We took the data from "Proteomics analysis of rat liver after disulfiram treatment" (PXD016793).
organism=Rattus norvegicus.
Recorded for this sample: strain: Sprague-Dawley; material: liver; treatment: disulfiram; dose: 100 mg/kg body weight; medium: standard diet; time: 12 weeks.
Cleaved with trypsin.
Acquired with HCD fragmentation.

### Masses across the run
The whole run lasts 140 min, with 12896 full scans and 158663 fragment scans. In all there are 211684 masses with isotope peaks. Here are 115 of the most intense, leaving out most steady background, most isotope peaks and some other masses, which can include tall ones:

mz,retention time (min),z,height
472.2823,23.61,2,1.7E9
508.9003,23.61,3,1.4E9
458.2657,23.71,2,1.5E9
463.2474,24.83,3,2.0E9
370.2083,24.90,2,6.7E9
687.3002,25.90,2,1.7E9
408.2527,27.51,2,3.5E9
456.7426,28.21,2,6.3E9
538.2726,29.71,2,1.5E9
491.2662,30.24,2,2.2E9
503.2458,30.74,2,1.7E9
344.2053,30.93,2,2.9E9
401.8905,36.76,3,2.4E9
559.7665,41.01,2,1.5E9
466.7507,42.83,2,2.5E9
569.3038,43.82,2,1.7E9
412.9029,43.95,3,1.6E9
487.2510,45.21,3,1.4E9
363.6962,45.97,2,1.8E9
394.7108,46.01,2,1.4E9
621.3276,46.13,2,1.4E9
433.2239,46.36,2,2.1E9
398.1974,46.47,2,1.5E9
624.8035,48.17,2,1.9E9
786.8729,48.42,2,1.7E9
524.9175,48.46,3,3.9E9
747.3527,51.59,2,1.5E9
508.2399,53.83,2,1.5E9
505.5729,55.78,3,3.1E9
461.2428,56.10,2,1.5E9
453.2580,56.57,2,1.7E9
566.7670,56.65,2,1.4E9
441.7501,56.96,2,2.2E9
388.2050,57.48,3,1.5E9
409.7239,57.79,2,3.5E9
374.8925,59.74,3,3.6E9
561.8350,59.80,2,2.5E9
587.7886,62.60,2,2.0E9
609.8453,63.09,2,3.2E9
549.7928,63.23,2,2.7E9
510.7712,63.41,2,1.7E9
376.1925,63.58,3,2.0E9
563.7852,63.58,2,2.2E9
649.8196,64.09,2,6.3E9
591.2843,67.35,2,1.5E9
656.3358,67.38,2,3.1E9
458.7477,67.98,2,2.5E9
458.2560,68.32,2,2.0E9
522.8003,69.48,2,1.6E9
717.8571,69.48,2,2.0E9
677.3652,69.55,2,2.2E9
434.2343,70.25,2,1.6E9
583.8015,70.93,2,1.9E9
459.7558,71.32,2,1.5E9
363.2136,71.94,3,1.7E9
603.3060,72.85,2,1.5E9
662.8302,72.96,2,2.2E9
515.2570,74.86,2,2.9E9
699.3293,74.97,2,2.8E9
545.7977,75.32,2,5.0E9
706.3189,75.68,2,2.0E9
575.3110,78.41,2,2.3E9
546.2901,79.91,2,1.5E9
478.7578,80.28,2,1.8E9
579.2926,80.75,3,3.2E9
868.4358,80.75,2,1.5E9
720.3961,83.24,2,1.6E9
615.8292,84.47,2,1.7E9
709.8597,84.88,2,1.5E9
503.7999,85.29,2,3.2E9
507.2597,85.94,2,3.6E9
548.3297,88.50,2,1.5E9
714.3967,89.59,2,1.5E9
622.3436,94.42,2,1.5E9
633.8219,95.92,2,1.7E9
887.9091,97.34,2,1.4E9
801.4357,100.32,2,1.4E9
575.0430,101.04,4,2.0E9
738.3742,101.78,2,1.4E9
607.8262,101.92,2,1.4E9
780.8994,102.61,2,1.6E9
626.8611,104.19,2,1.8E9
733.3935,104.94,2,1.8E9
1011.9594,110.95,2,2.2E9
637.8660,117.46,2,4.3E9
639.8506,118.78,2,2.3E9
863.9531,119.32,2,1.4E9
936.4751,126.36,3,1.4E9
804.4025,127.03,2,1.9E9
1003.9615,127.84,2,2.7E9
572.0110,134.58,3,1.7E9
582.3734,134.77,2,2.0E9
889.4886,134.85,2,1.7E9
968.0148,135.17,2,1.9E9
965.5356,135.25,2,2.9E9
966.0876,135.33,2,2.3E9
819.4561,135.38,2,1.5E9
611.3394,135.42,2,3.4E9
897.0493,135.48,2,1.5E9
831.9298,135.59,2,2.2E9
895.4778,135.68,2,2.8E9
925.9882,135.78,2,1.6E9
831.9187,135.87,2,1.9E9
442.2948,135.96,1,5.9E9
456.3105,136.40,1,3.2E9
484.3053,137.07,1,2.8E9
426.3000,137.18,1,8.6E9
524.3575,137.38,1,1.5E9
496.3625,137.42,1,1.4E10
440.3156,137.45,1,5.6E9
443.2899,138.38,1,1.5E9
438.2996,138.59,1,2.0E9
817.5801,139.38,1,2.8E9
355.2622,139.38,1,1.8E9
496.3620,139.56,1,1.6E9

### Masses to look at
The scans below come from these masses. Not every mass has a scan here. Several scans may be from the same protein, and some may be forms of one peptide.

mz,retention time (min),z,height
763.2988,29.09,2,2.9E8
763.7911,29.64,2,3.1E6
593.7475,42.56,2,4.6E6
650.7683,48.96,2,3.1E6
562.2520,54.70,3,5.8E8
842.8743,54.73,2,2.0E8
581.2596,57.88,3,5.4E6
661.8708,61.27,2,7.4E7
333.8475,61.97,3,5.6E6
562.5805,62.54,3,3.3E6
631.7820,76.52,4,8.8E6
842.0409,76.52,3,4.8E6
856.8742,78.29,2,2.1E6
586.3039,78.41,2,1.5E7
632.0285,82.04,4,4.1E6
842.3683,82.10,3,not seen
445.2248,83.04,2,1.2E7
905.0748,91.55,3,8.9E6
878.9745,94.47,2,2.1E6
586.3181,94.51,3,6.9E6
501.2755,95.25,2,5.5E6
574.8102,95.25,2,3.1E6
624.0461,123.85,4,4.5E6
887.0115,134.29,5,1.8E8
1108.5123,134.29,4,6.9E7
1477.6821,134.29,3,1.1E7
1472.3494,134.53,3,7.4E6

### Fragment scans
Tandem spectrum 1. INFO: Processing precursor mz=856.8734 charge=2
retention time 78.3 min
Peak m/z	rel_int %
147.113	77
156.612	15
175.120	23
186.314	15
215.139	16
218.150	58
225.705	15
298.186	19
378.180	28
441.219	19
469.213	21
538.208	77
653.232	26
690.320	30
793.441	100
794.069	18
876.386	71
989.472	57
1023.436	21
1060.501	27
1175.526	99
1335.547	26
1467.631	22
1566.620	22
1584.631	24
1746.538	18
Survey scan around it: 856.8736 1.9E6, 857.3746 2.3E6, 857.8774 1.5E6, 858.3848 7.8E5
Proposed peptide: (fo)-LRDNYGELADC(cam)C(cam)AK
Confidence in the match: fair
Fragment annotation:
147.113 → y_1
218.150 → y_2
298.186 → b_2
378.180 → y_3
538.208 → y_4
653.232 → y_5
690.320 → b_5
876.386 → b_7
989.472 → b_8
1023.436 → y_9
1060.501 → b_9
1175.526 → b_10
1335.547 → b_11
1566.620 → b_13

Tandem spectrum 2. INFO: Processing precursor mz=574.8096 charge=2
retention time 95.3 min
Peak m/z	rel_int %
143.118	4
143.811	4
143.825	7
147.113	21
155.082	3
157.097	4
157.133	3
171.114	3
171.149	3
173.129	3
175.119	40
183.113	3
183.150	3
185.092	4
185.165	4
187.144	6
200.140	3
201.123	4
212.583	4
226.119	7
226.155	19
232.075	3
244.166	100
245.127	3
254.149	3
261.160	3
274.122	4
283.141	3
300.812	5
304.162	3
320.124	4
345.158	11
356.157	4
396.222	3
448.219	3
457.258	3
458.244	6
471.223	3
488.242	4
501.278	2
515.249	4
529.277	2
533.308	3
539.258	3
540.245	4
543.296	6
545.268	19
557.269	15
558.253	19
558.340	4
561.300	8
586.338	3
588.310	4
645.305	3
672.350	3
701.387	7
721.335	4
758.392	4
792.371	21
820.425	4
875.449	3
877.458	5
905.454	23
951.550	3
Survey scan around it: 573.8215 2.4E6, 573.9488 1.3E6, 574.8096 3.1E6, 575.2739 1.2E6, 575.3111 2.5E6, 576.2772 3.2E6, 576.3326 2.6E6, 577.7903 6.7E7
Proposed peptide: FGDKLC(cam)AIPK
Confidence in the match: firm
Fragment annotation:
147.113 → y_1
226.155 → y_2-H2O
244.166 → y_2
320.124 → b_3
345.158 → LC(cam)A internal
448.219 → b_4
458.244 → LC(cam)AI internal
501.278 → y_9^2
533.308 → a_5
543.296 → b_5-H2O
561.300 → b_5
721.335 → b_6
792.371 → b_7
877.458 → a_8
905.454 → b_8

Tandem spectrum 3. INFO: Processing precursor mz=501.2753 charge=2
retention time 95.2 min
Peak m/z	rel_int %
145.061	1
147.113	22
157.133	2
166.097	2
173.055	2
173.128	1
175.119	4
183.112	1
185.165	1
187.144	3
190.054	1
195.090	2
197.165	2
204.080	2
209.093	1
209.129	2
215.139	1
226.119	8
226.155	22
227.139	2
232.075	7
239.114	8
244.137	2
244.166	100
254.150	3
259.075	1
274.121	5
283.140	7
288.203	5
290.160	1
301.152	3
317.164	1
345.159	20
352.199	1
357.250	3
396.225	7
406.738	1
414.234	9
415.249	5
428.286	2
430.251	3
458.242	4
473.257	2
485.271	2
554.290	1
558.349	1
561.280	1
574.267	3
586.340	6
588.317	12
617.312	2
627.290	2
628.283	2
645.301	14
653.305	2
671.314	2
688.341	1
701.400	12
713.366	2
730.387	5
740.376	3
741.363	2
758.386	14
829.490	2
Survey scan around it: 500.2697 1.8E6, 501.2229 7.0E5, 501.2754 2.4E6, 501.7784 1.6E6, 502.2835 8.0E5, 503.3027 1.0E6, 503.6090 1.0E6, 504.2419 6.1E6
Compared with scan 2, the neutral mass is about 147.07 Da lighter. The two peak together, so the shorter may have broken off the longer in the ion source. The peaks in common include scan 2's y_1 and y_2. Shifted by that mass: scan 2's b_3 to 173.055 (b_2 here), b_4 to 301.152 (b_3 here), b_5 to 414.234 (b_4 here), b_6 to 574.267 (b_5 here), b_7 to 645.301 (b_6 here).
Proposed peptide: GDKLC(cam)AIPK
Confidence in the match: firm
Fragment annotation:
145.061 → a_2
147.113 → y_1
173.055 → b_2
204.080 → C(cam)A-CO internal
226.155 → y_2-H2O
227.139 → y_2-NH3
232.075 → C(cam)A internal
244.166 → y_2
274.121 → LC(cam) internal
283.140 → b_3-H2O
301.152 → b_3
345.159 → LC(cam)A internal
357.250 → y_3
396.225 → b_4-H2O
406.738 → y_7-NH3^2
414.234 → b_4
415.249 → y_7^2
428.286 → y_4
458.242 → LC(cam)AI internal
473.257 → KLC(cam)A internal
574.267 → b_5
588.317 → y_5
617.312 → a_6
627.290 → b_6-H2O
628.283 → b_6-NH3
645.301 → b_6
701.400 → y_6
730.387 → a_7
740.376 → b_7-H2O
741.363 → b_7-NH3
758.386 → b_7
829.490 → y_7

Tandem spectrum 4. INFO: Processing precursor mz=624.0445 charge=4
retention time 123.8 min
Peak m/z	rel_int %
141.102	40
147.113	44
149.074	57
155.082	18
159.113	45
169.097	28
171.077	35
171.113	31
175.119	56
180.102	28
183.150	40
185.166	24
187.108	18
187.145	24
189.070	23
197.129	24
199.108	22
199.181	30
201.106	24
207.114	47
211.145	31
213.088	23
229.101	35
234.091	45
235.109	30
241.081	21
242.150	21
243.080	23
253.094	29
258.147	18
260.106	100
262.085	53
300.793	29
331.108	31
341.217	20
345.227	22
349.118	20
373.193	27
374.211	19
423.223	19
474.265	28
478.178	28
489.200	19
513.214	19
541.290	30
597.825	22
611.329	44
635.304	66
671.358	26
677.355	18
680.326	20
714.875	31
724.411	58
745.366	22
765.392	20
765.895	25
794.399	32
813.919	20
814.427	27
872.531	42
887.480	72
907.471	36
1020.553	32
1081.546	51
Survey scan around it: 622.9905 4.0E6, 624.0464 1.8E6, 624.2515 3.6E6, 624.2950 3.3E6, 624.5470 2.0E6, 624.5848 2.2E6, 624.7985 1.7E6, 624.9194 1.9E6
Proposed peptide: C(cam)TSFQENPTSFLGHYLHEVAR
Confidence in the match: firm
Fragment annotation:
175.119 → y_1
234.091 → a_2
262.085 → b_2
331.108 → b_3-H2O
345.227 → y_3
349.118 → b_3
474.265 → y_4
478.178 → b_4-H2O
541.290 → y_9^2
597.825 → y_10^2
611.329 → y_5
671.358 → y_11^2
714.875 → y_12^2
724.411 → y_6
765.392 → y_13^2
765.895 → y_13^2 isotope
813.919 → y_14^2
814.427 → y_14^2 isotope
887.480 → y_7
1081.546 → y_9

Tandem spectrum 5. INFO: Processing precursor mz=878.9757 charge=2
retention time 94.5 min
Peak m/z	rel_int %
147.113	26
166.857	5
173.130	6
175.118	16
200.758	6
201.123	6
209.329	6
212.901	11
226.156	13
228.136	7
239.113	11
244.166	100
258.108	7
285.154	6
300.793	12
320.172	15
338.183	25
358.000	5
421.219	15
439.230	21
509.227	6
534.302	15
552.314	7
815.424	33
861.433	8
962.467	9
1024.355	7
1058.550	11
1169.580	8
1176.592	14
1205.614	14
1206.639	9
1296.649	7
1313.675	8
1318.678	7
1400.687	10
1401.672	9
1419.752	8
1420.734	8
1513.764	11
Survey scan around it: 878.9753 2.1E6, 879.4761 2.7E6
Relative to scan 2, the neutral mass is about 608.33 Da heavier. Recurring here: that scan's y_1 and y_2. Shifted by that mass: that scan's b_7 to 1400.687 (b_12 here), b_8 to 1513.764 (b_13 here).
Proposed peptide: SIHTLFGDK(cam)LC(cam)AIPK
Confidence in the match: fair
Fragment annotation:
147.113 → y_1
173.130 → a_2
201.123 → b_2
226.156 → y_2-H2O
239.113 → HT internal
244.166 → y_2
320.172 → b_3-H2O
338.183 → b_3
421.219 → b_4-H2O
439.230 → b_4
534.302 → b_5-H2O
552.314 → b_5
1058.550 → y_9
1400.687 → b_12
1419.752 → y_12
1513.764 → b_13

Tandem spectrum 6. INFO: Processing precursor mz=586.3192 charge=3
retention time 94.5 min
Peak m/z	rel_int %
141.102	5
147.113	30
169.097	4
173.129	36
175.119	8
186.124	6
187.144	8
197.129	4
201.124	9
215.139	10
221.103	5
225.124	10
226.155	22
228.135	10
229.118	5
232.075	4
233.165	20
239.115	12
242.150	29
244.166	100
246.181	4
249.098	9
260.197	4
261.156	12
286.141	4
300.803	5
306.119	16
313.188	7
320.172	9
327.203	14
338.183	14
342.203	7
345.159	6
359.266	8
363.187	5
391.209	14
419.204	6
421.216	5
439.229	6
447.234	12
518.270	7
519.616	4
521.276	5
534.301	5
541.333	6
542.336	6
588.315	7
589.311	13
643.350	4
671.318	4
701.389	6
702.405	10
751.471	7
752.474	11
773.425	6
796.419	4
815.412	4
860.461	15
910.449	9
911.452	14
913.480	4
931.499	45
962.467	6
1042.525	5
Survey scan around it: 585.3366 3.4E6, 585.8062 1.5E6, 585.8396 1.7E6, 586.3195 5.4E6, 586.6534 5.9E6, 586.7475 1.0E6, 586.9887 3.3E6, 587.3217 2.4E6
Compared with scan 3, this peptide measures about 755.40 Da heavier. The peaks in common include that scan's y_1, y_2 and y_5.
Proposed peptide: SIHTLFGDK(cam)LC(cam)AIPK
Confidence in the match: fair
Not ruled out: SIHTLFGD(cam)KLC(cam)AIPK - speculative
Fragment annotation, taking the likeliest candidate:
147.113 → y_1
173.129 → a_2
201.124 → b_2
226.155 → y_2-H2O
244.166 → y_2
320.172 → b_3-H2O
338.183 → b_3
345.159 → LC(cam)A internal
421.216 → b_4-H2O
439.229 → b_4
519.616 → y_13^3
521.276 → y_9-NH3^2
534.301 → b_5-H2O
588.315 → y_5

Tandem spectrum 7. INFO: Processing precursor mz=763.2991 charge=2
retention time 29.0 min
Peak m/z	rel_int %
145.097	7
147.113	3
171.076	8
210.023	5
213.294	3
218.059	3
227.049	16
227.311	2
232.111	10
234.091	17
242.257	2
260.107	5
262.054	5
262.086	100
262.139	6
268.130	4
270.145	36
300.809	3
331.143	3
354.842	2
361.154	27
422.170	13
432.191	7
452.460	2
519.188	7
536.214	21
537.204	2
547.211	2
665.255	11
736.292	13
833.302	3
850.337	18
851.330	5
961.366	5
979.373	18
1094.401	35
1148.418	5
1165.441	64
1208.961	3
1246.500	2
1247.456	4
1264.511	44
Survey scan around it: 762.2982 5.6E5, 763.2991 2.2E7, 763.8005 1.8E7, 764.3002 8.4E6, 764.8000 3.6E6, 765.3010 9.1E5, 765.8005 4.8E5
Proposed peptide: TC(cam)VADENAENC(cam)DK
Confidence in the match: firm
Fragment annotation:
147.113 → y_1
232.111 → C(cam)V-CO internal
234.091 → a_2
260.107 → C(cam)V internal
262.086 → b_2
262.139 → y_2
331.143 → C(cam)VA internal
361.154 → b_3
422.170 → y_3
432.191 → b_4
519.188 → y_4-NH3
536.214 → y_4
665.255 → y_5
736.292 → y_6
833.302 → y_7-NH3
850.337 → y_7
961.366 → y_8-H2O
979.373 → y_8
1094.401 → y_9
1148.418 → y_10-NH3
1165.441 → y_10
1246.500 → y_11-H2O
1264.511 → y_11

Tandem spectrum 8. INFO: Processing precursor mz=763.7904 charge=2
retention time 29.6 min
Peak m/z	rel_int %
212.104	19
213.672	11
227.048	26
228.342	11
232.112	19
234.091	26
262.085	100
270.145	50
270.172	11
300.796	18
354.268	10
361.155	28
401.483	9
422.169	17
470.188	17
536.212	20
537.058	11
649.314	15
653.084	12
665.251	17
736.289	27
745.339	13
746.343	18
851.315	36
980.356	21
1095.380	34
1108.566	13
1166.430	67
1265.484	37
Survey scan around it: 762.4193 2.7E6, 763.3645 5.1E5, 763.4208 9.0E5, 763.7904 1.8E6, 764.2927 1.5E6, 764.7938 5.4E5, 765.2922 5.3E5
Against scan 7, this peptide measures about 0.98 Da heavier. Recurring here: that scan's b_2, b_3, y_3, y_4, y_5 and y_6. Moved by the same mass: that scan's y_7 to 851.315, y_8 to 980.356, y_9 to 1095.380, y_10 to 1166.430, y_11 to 1265.484.
Proposed peptide: TC(cam)VADEN(deam)AENC(cam)DK
Confidence in the match: firm
Fragment annotation:
234.091 → a_2
262.085 → b_2
361.155 → b_3
422.169 → y_3
536.212 → y_4
665.251 → y_5
736.289 → y_6
851.315 → y_7
980.356 → y_8
1095.380 → y_9
1166.430 → y_10
1265.484 → y_11

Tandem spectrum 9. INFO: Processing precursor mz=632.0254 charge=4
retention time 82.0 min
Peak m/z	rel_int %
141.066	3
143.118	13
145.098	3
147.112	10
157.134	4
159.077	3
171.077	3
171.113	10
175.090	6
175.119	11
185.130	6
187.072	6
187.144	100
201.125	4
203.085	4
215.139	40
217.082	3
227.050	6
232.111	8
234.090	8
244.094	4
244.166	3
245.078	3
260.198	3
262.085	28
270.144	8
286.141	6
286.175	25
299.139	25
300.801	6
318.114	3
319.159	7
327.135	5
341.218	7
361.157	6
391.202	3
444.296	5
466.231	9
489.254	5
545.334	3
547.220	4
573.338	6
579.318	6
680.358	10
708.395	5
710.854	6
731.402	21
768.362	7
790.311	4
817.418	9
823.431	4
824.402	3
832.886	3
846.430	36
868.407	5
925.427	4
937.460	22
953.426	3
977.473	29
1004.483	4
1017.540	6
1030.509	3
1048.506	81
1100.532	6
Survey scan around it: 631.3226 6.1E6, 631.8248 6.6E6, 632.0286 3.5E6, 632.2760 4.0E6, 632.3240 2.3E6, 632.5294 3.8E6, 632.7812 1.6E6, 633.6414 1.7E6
Against scan 7, the neutral mass is about 999.49 Da heavier. Recurring here: scan 7's b_2, b_3 and y_1.
Proposed peptide: TC(cam)VADENAEN(deam)C(cam)DKSIHTLFGDK
Confidence in the match: firm
Fragment annotation:
147.112 → y_1
234.090 → a_2
262.085 → b_2
319.159 → y_3
361.157 → b_3
466.231 → y_4
547.220 → b_5
579.318 → y_5
680.358 → y_6
710.854 → y_12^2
768.362 → y_13^2
790.311 → b_7
817.418 → y_7
832.886 → y_14^2
868.407 → y_15^2
925.427 → y_16^2
1017.540 → y_9

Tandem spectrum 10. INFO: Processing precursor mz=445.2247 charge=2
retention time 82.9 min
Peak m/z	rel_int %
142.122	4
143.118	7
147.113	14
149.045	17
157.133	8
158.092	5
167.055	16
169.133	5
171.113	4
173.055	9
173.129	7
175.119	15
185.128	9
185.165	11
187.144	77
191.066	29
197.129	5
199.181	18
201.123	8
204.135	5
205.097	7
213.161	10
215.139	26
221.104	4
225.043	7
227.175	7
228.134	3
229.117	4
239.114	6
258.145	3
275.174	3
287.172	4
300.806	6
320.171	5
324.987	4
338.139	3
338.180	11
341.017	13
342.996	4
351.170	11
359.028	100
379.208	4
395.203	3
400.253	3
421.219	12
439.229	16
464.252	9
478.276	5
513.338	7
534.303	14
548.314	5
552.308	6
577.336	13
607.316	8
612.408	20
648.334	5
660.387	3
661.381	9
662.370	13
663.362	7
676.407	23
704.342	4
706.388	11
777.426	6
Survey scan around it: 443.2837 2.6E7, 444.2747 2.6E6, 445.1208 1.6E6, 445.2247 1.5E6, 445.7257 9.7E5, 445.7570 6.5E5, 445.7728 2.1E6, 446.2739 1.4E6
Proposed peptide: SIHTLFGD
Confidence in the match: good
Not ruled out: SLHTLFGD - speculative
Fragment annotation, taking the likeliest candidate:
173.055 → y_2-H2O
173.129 → a_2
191.066 → y_2
201.123 → b_2
320.171 → b_3-H2O
338.139 → y_3
338.180 → b_3
421.219 → b_4-H2O
439.229 → b_4
534.303 → b_5-H2O
552.308 → b_5

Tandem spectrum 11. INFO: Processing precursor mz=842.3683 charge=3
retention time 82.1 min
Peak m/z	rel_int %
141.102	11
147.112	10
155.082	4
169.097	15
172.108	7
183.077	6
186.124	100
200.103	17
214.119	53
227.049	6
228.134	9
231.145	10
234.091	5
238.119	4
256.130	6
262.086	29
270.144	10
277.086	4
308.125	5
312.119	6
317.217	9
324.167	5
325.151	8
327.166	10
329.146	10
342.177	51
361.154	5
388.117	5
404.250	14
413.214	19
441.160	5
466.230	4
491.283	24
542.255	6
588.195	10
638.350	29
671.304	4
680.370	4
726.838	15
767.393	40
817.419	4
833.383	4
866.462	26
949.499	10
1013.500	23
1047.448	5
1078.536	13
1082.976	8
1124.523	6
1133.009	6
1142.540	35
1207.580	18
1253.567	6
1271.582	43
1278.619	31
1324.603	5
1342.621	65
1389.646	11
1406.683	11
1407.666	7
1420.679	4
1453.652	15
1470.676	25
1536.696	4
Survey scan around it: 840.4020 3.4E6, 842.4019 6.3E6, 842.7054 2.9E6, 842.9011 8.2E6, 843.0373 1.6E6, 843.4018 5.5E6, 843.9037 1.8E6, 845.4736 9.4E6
Proposed peptide: TC(cam)VADEN(deam)AENC(cam)DKSIHTLFGDK
Confidence in the match: tentative
Not ruled out: TC(cam)VADENAEN(deam)C(cam)DKSIHTLFGDK - tentative
Fragment annotation, taking the likeliest candidate:
147.112 → y_1
234.091 → a_2
262.086 → b_2
361.154 → b_3
466.230 → y_4
817.419 → y_7
1047.448 → y_18^2
1082.976 → y_19^2
1420.679 → y_12

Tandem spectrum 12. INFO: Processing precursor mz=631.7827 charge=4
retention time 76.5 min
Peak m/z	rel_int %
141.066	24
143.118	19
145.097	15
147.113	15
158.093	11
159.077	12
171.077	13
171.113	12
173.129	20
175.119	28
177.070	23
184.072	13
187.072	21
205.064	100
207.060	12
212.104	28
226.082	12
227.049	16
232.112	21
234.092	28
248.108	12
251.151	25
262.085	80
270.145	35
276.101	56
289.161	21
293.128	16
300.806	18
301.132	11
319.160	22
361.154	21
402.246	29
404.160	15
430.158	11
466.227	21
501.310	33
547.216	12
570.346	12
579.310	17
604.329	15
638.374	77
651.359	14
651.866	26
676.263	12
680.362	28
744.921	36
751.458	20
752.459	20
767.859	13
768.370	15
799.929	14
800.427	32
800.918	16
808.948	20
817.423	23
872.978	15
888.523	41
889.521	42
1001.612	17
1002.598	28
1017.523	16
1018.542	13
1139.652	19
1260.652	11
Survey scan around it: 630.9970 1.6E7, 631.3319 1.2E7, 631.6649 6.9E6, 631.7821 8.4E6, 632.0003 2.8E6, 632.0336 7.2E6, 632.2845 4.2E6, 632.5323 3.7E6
Relative to scan 9, the neutral mass is about 0.97 Da lighter. Recurring here: scan 9's b_5, y_1, y_3, y_4, y_5, y_6, y_7 and y_9. Shifted by that mass, divided by the ion's charge: scan 9's y_13^2 to 767.859.
Proposed peptide: TC(cam)VADENAENC(cam)DKSIHTLFGDK
Confidence in the match: firm
Fragment annotation:
147.113 → y_1
234.092 → a_2
262.085 → b_2
319.160 → y_3
361.154 → b_3
404.160 → C(cam)DK internal
430.158 → ADEN internal
466.227 → y_4
547.216 → b_5
579.310 → y_5
676.263 → b_6
680.362 → y_6
767.859 → y_13^2
817.423 → y_7
1017.523 → y_9
1260.652 → y_11

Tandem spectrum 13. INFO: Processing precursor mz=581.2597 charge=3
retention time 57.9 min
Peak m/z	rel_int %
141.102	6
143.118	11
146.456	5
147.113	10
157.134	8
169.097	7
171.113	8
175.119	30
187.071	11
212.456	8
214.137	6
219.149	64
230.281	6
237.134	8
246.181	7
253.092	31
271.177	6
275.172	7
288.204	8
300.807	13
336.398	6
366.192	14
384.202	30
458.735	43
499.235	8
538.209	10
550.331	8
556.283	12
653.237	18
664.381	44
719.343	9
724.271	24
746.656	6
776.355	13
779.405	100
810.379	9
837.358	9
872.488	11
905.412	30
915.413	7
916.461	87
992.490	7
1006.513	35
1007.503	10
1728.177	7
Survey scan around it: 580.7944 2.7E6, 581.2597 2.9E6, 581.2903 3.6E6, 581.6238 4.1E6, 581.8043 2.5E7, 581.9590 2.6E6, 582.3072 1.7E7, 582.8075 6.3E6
Proposed peptide: (cam)-LRDNYGELADC(cam)C(cam)AK
Confidence in the match: fair
Fragment annotation:
143.118 → a_1
147.113 → y_1
171.113 → b_1
538.209 → y_4
556.283 → b_4
653.237 → y_5
719.343 → b_5
724.271 → y_6
837.358 → y_7
905.412 → b_7

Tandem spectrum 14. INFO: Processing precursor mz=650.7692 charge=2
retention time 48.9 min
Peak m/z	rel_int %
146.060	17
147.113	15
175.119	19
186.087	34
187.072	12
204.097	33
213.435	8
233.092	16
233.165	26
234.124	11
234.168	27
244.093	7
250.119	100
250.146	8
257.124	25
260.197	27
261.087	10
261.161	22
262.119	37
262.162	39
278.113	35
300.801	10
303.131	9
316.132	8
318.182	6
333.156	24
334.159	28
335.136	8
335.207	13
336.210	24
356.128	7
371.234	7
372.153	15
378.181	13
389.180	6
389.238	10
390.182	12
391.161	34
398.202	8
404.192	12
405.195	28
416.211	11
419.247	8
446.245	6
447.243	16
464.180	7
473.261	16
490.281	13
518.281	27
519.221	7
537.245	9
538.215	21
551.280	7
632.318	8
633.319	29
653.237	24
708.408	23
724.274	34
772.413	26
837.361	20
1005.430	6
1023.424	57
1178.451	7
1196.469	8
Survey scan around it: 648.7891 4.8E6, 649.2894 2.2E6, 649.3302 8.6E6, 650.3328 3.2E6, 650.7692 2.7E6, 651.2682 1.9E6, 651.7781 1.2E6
Proposed peptide: NYGELADC(cam)C(cam)AK
Confidence in the match: firm
Fragment annotation:
147.113 → y_1
250.119 → a_2
261.087 → b_2-NH3
278.113 → b_2
335.136 → b_3
378.181 → y_3
464.180 → b_4
538.215 → y_4
653.237 → y_5
724.274 → y_6
837.361 → y_7
1023.424 → y_9

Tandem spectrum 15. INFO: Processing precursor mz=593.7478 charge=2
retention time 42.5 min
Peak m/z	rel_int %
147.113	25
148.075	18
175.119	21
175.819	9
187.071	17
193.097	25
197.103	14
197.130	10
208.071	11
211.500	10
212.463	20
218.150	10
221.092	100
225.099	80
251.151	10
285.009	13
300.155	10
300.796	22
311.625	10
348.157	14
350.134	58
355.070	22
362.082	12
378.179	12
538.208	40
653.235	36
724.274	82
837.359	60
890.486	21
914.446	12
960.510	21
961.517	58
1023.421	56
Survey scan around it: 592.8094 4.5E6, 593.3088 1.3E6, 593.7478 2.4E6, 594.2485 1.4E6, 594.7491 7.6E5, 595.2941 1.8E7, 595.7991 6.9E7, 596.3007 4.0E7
Against scan 14, the neutral mass is about 114.04 Da lighter. Recurring here: scan 14's y_1, y_3, y_4, y_5, y_6, y_7 and y_9. Moved by the same mass: that scan's b_3 to 221.092 (b_2 here), b_4 to 350.134 (b_3 here).
Proposed peptide: YGELADC(cam)C(cam)AK
Confidence in the match: firm
Fragment annotation:
147.113 → y_1
187.071 → GE internal
193.097 → a_2
218.150 → y_2
221.092 → b_2
300.155 → GEL internal
350.134 → b_3
378.179 → y_3
538.208 → y_4
653.235 → y_5
724.274 → y_6
837.359 → y_7
1023.421 → y_9

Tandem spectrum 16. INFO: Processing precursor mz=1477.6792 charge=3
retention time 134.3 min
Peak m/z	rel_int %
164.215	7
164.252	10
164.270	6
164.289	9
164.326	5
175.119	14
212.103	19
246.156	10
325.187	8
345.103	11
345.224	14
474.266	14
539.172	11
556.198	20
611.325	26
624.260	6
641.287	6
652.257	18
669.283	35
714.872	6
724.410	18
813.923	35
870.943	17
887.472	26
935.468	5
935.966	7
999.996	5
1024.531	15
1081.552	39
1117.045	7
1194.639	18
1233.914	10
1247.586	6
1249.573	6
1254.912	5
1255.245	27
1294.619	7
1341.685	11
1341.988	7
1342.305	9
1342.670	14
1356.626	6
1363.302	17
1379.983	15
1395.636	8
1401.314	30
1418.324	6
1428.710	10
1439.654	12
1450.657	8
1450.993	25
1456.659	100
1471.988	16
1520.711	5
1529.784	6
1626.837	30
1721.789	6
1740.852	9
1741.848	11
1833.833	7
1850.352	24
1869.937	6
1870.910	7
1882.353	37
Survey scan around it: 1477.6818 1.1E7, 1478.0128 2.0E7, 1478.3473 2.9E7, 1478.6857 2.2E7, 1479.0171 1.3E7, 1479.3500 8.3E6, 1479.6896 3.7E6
Relative to scan 4, the neutral mass is about 1937.87 Da heavier. Recurring here: scan 4's y_3, y_4, y_5, y_6, y_7, y_9, y_12^2 and y_14^2.
Proposed peptide: DDNPNLPPFQRPEAEAM(ox)C(cam)TSFQENPTSFLGHYLHEVAR
Confidence in the match: firm
Fragment annotation:
175.119 → y_1
212.103 → NP internal
246.156 → y_2
325.187 → PNL internal
345.103 → b_3
345.224 → y_3
474.266 → y_4
539.172 → b_5-NH3
556.198 → b_5
611.325 → y_5
641.287 → a_6
652.257 → b_6-NH3
669.283 → b_6
714.872 → y_12^2
724.410 → y_6
813.923 → y_14^2
870.943 → y_15^2
887.472 → y_7
935.468 → y_16^2
935.966 → y_16^2 isotope
1024.531 → y_8
1081.552 → y_9
1194.639 → y_10
1294.619 → b_11
1471.988 → precursor-NH3^3
1520.711 → b_13
1529.784 → y_13
1626.837 → y_14
1869.937 → y_16

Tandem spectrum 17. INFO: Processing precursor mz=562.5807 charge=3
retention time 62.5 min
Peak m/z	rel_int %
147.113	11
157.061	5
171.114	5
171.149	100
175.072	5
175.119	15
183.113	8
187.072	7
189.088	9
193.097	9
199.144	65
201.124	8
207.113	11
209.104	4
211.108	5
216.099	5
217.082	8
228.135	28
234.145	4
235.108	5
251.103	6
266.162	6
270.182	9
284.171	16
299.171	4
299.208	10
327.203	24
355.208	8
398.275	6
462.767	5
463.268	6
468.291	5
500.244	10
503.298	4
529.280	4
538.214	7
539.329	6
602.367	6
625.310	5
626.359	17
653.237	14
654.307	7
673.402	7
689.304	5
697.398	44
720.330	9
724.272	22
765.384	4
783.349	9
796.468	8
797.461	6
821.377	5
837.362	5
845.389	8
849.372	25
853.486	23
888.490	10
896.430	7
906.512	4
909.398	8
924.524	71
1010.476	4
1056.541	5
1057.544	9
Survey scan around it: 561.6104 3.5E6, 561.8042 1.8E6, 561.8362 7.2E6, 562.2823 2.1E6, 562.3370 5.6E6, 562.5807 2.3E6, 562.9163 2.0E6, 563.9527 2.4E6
Proposed peptide: LRDN(deam)YGELADC(cam)C(cam)AK
Confidence in the match: tentative
Fragment annotation:
147.113 → y_1
201.124 → y_2-NH3
500.244 → b_4
538.214 → y_4
653.237 → y_5
720.330 → b_6
724.272 → y_6
821.377 → a_7
837.362 → y_7
849.372 → b_7

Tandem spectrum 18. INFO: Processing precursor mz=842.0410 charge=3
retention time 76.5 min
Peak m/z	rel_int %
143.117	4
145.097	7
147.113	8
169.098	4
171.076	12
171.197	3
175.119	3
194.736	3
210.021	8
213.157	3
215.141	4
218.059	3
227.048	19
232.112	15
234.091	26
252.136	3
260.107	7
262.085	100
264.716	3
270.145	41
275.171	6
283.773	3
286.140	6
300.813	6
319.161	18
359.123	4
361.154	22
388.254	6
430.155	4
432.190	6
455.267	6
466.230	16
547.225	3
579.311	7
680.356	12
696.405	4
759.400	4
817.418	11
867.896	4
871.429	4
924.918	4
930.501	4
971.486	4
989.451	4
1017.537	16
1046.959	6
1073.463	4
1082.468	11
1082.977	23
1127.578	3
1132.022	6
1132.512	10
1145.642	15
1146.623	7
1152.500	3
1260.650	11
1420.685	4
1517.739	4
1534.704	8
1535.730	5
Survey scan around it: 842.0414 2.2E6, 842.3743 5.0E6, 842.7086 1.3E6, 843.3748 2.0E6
Same neutral mass as scan 12, at another charge and at about the same time. Shared peaks include that scan's y_1, y_3, y_4, y_5, y_6, y_7, y_9 and y_11.
Proposed peptide: TC(cam)VADENAENC(cam)DKSIHTLFGDK
Confidence in the match: firm
Fragment annotation:
147.113 → y_1
215.141 → TL internal
232.112 → C(cam)V-CO internal
234.091 → a_2
260.107 → C(cam)V internal
262.085 → b_2
286.140 → VAD internal
319.161 → y_3
361.154 → b_3
430.155 → ADEN internal
432.190 → b_4
466.230 → y_4
547.225 → b_5
579.311 → y_5
680.356 → y_6
817.418 → y_7
867.896 → y_15^2
924.918 → y_16^2
930.501 → y_8
989.451 → y_17^2
1017.537 → y_9
1046.959 → y_18^2
1073.463 → y_19-H2O^2
1082.468 → y_19^2
1082.977 → y_19^2 isotope
1132.022 → y_20^2
1145.642 → y_10
1260.650 → y_11
1420.685 → y_12
1534.704 → y_13

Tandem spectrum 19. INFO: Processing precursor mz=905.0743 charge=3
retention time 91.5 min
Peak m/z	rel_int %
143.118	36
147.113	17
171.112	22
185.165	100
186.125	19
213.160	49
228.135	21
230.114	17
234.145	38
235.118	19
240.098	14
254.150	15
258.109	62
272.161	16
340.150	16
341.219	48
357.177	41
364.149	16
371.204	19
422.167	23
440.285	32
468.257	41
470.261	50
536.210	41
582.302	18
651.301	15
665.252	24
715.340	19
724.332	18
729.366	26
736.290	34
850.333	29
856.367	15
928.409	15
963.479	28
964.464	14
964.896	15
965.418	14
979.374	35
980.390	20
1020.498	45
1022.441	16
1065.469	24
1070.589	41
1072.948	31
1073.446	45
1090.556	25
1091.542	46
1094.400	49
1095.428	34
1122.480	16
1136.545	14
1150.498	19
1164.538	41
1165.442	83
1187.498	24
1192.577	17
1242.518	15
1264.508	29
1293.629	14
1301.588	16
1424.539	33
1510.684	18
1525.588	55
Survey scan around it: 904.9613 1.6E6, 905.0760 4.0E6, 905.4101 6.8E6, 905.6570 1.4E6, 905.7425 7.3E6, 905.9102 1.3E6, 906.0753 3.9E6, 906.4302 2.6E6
Relative to scan 7, this peptide measures about 1187.62 Da heavier. The peaks in common include scan 7's y_4, y_5, y_6, y_7, y_8, y_9, y_10 and y_11.
Proposed peptide: LVQEVTDFAK(cam)TC(cam)VADENAENC(cam)DK
Confidence in the match: fair
Fragment annotation:
143.118 → VA-CO internal
147.113 → y_1
171.112 → VA internal
185.165 → a_2
213.160 → b_2
228.135 → VQ internal
230.114 → QE-CO internal
240.098 → QE-H2O internal
258.109 → QE internal
341.219 → b_3
357.177 → VQE internal
364.149 → TDF internal
422.167 → y_3
470.261 → b_4
536.210 → y_4
665.252 → y_5
736.290 → y_6
850.333 → y_7
964.896 → y_16^2
979.374 → y_8
1072.948 → y_18^2
1073.446 → y_18^2 isotope
1094.400 → y_9
1122.480 → y_19^2
1165.442 → y_10
1242.518 → y_21-NH3^2
1264.508 → y_11
1424.539 → y_12
1525.588 → y_13

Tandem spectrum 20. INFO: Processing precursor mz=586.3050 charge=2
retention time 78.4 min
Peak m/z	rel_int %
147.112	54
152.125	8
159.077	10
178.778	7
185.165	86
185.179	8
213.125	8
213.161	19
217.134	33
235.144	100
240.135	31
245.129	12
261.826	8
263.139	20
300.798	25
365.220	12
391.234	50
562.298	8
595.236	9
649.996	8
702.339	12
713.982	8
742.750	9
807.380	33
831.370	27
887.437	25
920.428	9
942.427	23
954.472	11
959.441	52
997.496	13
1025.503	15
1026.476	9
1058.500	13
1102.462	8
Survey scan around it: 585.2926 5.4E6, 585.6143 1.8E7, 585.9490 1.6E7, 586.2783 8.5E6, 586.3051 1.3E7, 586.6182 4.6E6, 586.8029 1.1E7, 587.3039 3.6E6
Proposed peptide: LVQEVTDFAK + a sodium ion in place of a proton (+21.982 Da) (site open)
Confidence in the match: good
Fragment annotation:
147.112 → y_1
185.165 → a_2
213.161 → b_2
365.220 → y_3
702.339 → y_6
807.380 → b_7
831.370 → y_7
942.427 → y_8-NH3
954.472 → b_8
959.441 → y_8
997.496 → a_9
1025.503 → b_9
1058.500 → y_9

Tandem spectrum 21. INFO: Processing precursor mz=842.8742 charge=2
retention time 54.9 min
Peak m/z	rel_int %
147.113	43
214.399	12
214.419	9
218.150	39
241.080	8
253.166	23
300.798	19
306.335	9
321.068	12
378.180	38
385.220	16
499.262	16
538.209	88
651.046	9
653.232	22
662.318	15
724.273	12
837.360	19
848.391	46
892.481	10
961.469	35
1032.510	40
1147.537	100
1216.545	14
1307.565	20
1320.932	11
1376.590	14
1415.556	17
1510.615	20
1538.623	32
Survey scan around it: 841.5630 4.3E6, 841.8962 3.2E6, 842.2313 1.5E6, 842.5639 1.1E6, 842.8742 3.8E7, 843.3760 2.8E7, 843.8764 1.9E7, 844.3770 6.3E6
Relative to scan 14, this peptide measures about 384.21 Da heavier. Recurring here: that scan's y_1, y_3, y_4, y_5, y_6 and y_7. Moved by the same mass: scan 14's b_2 to 662.318 (b_5 here), b_4 to 848.391 (b_7 here).
Proposed peptide: LRDNYGELADC(cam)C(cam)AK
Confidence in the match: firm
Fragment annotation:
147.113 → y_1
218.150 → y_2
253.166 → b_2-NH3
321.068 → C(cam)C(cam) internal
378.180 → y_3
385.220 → b_3
499.262 → b_4
538.209 → y_4
653.232 → y_5
662.318 → b_5
724.273 → y_6
837.360 → y_7
848.391 → b_7
961.469 → b_8
1032.510 → b_9
1147.537 → b_10
1307.565 → b_11
1415.556 → y_12
1538.623 → b_13

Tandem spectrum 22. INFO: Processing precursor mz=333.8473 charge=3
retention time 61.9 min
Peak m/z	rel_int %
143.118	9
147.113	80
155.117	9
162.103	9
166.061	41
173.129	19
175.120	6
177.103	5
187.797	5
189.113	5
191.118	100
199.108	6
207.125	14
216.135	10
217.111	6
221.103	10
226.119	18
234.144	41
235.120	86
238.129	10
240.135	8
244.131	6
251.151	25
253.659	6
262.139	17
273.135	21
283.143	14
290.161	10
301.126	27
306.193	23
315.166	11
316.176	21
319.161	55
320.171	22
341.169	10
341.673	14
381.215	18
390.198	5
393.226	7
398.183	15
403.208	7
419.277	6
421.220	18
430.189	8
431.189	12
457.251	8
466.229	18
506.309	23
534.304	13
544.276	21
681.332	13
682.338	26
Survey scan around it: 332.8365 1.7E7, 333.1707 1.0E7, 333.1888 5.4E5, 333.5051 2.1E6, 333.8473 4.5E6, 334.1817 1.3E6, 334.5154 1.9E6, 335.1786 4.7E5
Against scan 18, the neutral mass is about 1524.58 Da lighter. Shared peaks include that scan's y_1, y_3 and y_4.
Proposed peptide: S(-h2o)IHTLFGDK
Confidence in the match: tentative
Not ruled out: SIHT(-h2o)LFGDK - speculative; S(-h2o)LHTLFGDK - speculative
Fragment annotation, taking the likeliest candidate:
147.113 → y_1
155.117 → a_2
244.131 → y_2-H2O
262.139 → y_2
290.161 → y_5^2
319.161 → y_3
320.171 → b_3
393.226 → a_4
403.208 → b_4-H2O
421.220 → b_4
466.229 → y_4
506.309 → a_5
534.304 → b_5

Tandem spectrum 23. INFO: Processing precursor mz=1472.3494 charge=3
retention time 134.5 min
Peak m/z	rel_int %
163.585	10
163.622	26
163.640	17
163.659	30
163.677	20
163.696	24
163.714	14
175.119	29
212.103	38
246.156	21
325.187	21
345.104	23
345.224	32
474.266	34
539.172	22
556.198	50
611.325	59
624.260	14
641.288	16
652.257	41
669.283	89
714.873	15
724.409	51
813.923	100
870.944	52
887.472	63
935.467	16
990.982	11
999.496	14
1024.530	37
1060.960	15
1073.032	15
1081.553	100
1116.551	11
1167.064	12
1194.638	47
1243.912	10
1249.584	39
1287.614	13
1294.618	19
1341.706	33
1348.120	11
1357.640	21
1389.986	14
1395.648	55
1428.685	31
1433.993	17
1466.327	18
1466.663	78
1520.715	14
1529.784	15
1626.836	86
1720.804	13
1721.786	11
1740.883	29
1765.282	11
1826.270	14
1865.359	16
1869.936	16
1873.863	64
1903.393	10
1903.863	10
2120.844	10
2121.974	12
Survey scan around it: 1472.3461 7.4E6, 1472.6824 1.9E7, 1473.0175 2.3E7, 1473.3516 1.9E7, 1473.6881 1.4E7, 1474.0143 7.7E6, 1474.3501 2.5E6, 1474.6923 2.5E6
Against scan 16, the neutral mass is about 15.99 Da lighter. Recurring here: scan 16's y_10, y_12^2, y_13, y_14, y_14^2, y_15^2, y_16 and y_16^2.
Proposed peptide: DDNPNLPPFQRPEAEAMC(cam)TSFQENPTSFLGHYLHEVAR
Confidence in the match: firm
Fragment annotation:
175.119 → y_1
212.103 → NP internal
246.156 → y_2
325.187 → PNL internal
345.104 → b_3
345.224 → y_3
474.266 → y_4
539.172 → b_5-NH3
556.198 → b_5
611.325 → y_5
641.288 → a_6
652.257 → b_6-NH3
669.283 → b_6
714.873 → y_12^2
724.409 → y_6
813.923 → y_14^2
870.944 → y_15^2
887.472 → y_7
935.467 → y_16^2
990.982 → y_17-NH3^2
999.496 → y_17^2
1024.530 → y_8
1073.032 → y_18^2
1081.553 → y_9
1116.551 → y_19^2
1167.064 → y_20^2
1194.638 → y_10
1294.618 → b_11
1341.706 → y_11
1348.120 → y_23^2
1357.640 → y_35^3
1433.993 → y_37^3
1466.663 → precursor-NH3^3
1520.715 → b_13
1529.784 → y_13
1626.836 → y_14
1720.804 → b_15
1740.883 → y_15
1865.359 → y_32-NH3^2
1869.936 → y_16
1873.863 → y_32^2

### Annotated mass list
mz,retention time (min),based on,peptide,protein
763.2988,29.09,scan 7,TC(cam)VADENAENC(cam)DK,Alb
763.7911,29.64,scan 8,TC(cam)VADEN(deam)AENC(cam)DK,Alb
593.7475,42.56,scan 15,YGELADC(cam)C(cam)AK,Alb
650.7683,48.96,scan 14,NYGELADC(cam)C(cam)AK,Alb
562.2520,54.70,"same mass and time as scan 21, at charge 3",LRDNYGELADC(cam)C(cam)AK,Alb
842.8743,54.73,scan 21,LRDNYGELADC(cam)C(cam)AK,Alb
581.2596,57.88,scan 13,(cam)-LRDNYGELADC(cam)C(cam)AK (uncertain),"Alb, if the peptide is right"
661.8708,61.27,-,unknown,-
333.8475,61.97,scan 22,S(-h2o)IHTLFGDK (site uncertain),Alb
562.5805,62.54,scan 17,LRDN(deam)YGELADC(cam)C(cam)AK (only a guess),"Alb, if the peptide is right"
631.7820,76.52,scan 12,TC(cam)VADENAENC(cam)DKSIHTLFGDK,Alb
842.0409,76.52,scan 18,TC(cam)VADENAENC(cam)DKSIHTLFGDK,Alb
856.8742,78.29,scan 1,(fo)-LRDNYGELADC(cam)C(cam)AK (uncertain),"Alb, if the peptide is right"
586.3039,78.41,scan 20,LVQEVTDFAK with a sodium ion in place of a proton (+21.982 Da); the site is not settled,Alb
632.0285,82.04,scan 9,TC(cam)VADENAEN(deam)C(cam)DKSIHTLFGDK,Alb
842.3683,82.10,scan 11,TC(cam)VADEN(deam)AENC(cam)DKSIHTLFGDK (only a guess),"Alb, if the peptide is right"
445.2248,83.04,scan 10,SIHTLFGD,Alb
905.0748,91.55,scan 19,LVQEVTDFAK(cam)TC(cam)VADENAENC(cam)DK (uncertain),"Alb, if the peptide is right"
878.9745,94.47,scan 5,SIHTLFGDK(cam)LC(cam)AIPK (uncertain),"Alb, if the peptide is right"
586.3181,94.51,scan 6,SIHTLFGDK(cam)LC(cam)AIPK (uncertain),"Alb, if the peptide is right"
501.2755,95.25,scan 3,GDKLC(cam)AIPK,Alb
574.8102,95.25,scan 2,FGDKLC(cam)AIPK,Alb
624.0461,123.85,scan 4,C(cam)TSFQENPTSFLGHYLHEVAR,Alb
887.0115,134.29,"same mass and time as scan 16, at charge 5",DDNPNLPPFQRPEAEAM(ox)C(cam)TSFQENPTSFLGHYLHEVAR,Alb
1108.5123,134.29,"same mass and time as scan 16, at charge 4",DDNPNLPPFQRPEAEAM(ox)C(cam)TSFQENPTSFLGHYLHEVAR,Alb
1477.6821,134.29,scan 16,DDNPNLPPFQRPEAEAM(ox)C(cam)TSFQENPTSFLGHYLHEVAR,Alb
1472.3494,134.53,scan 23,DDNPNLPPFQRPEAEAMC(cam)TSFQENPTSFLGHYLHEVAR,Alb

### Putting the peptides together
- Scans 2, 3, 4, 7, 8, 9, 10, 12, 14, 15, 16, 18, 20, 21, 22 and 23: 12 peptides of Albumin (Alb, P02770). These scans cover residues 66-117 and 131-168 of its 608 residues. Scans 1, 5, 6, 11, 13, 17 and 19 may belong here too.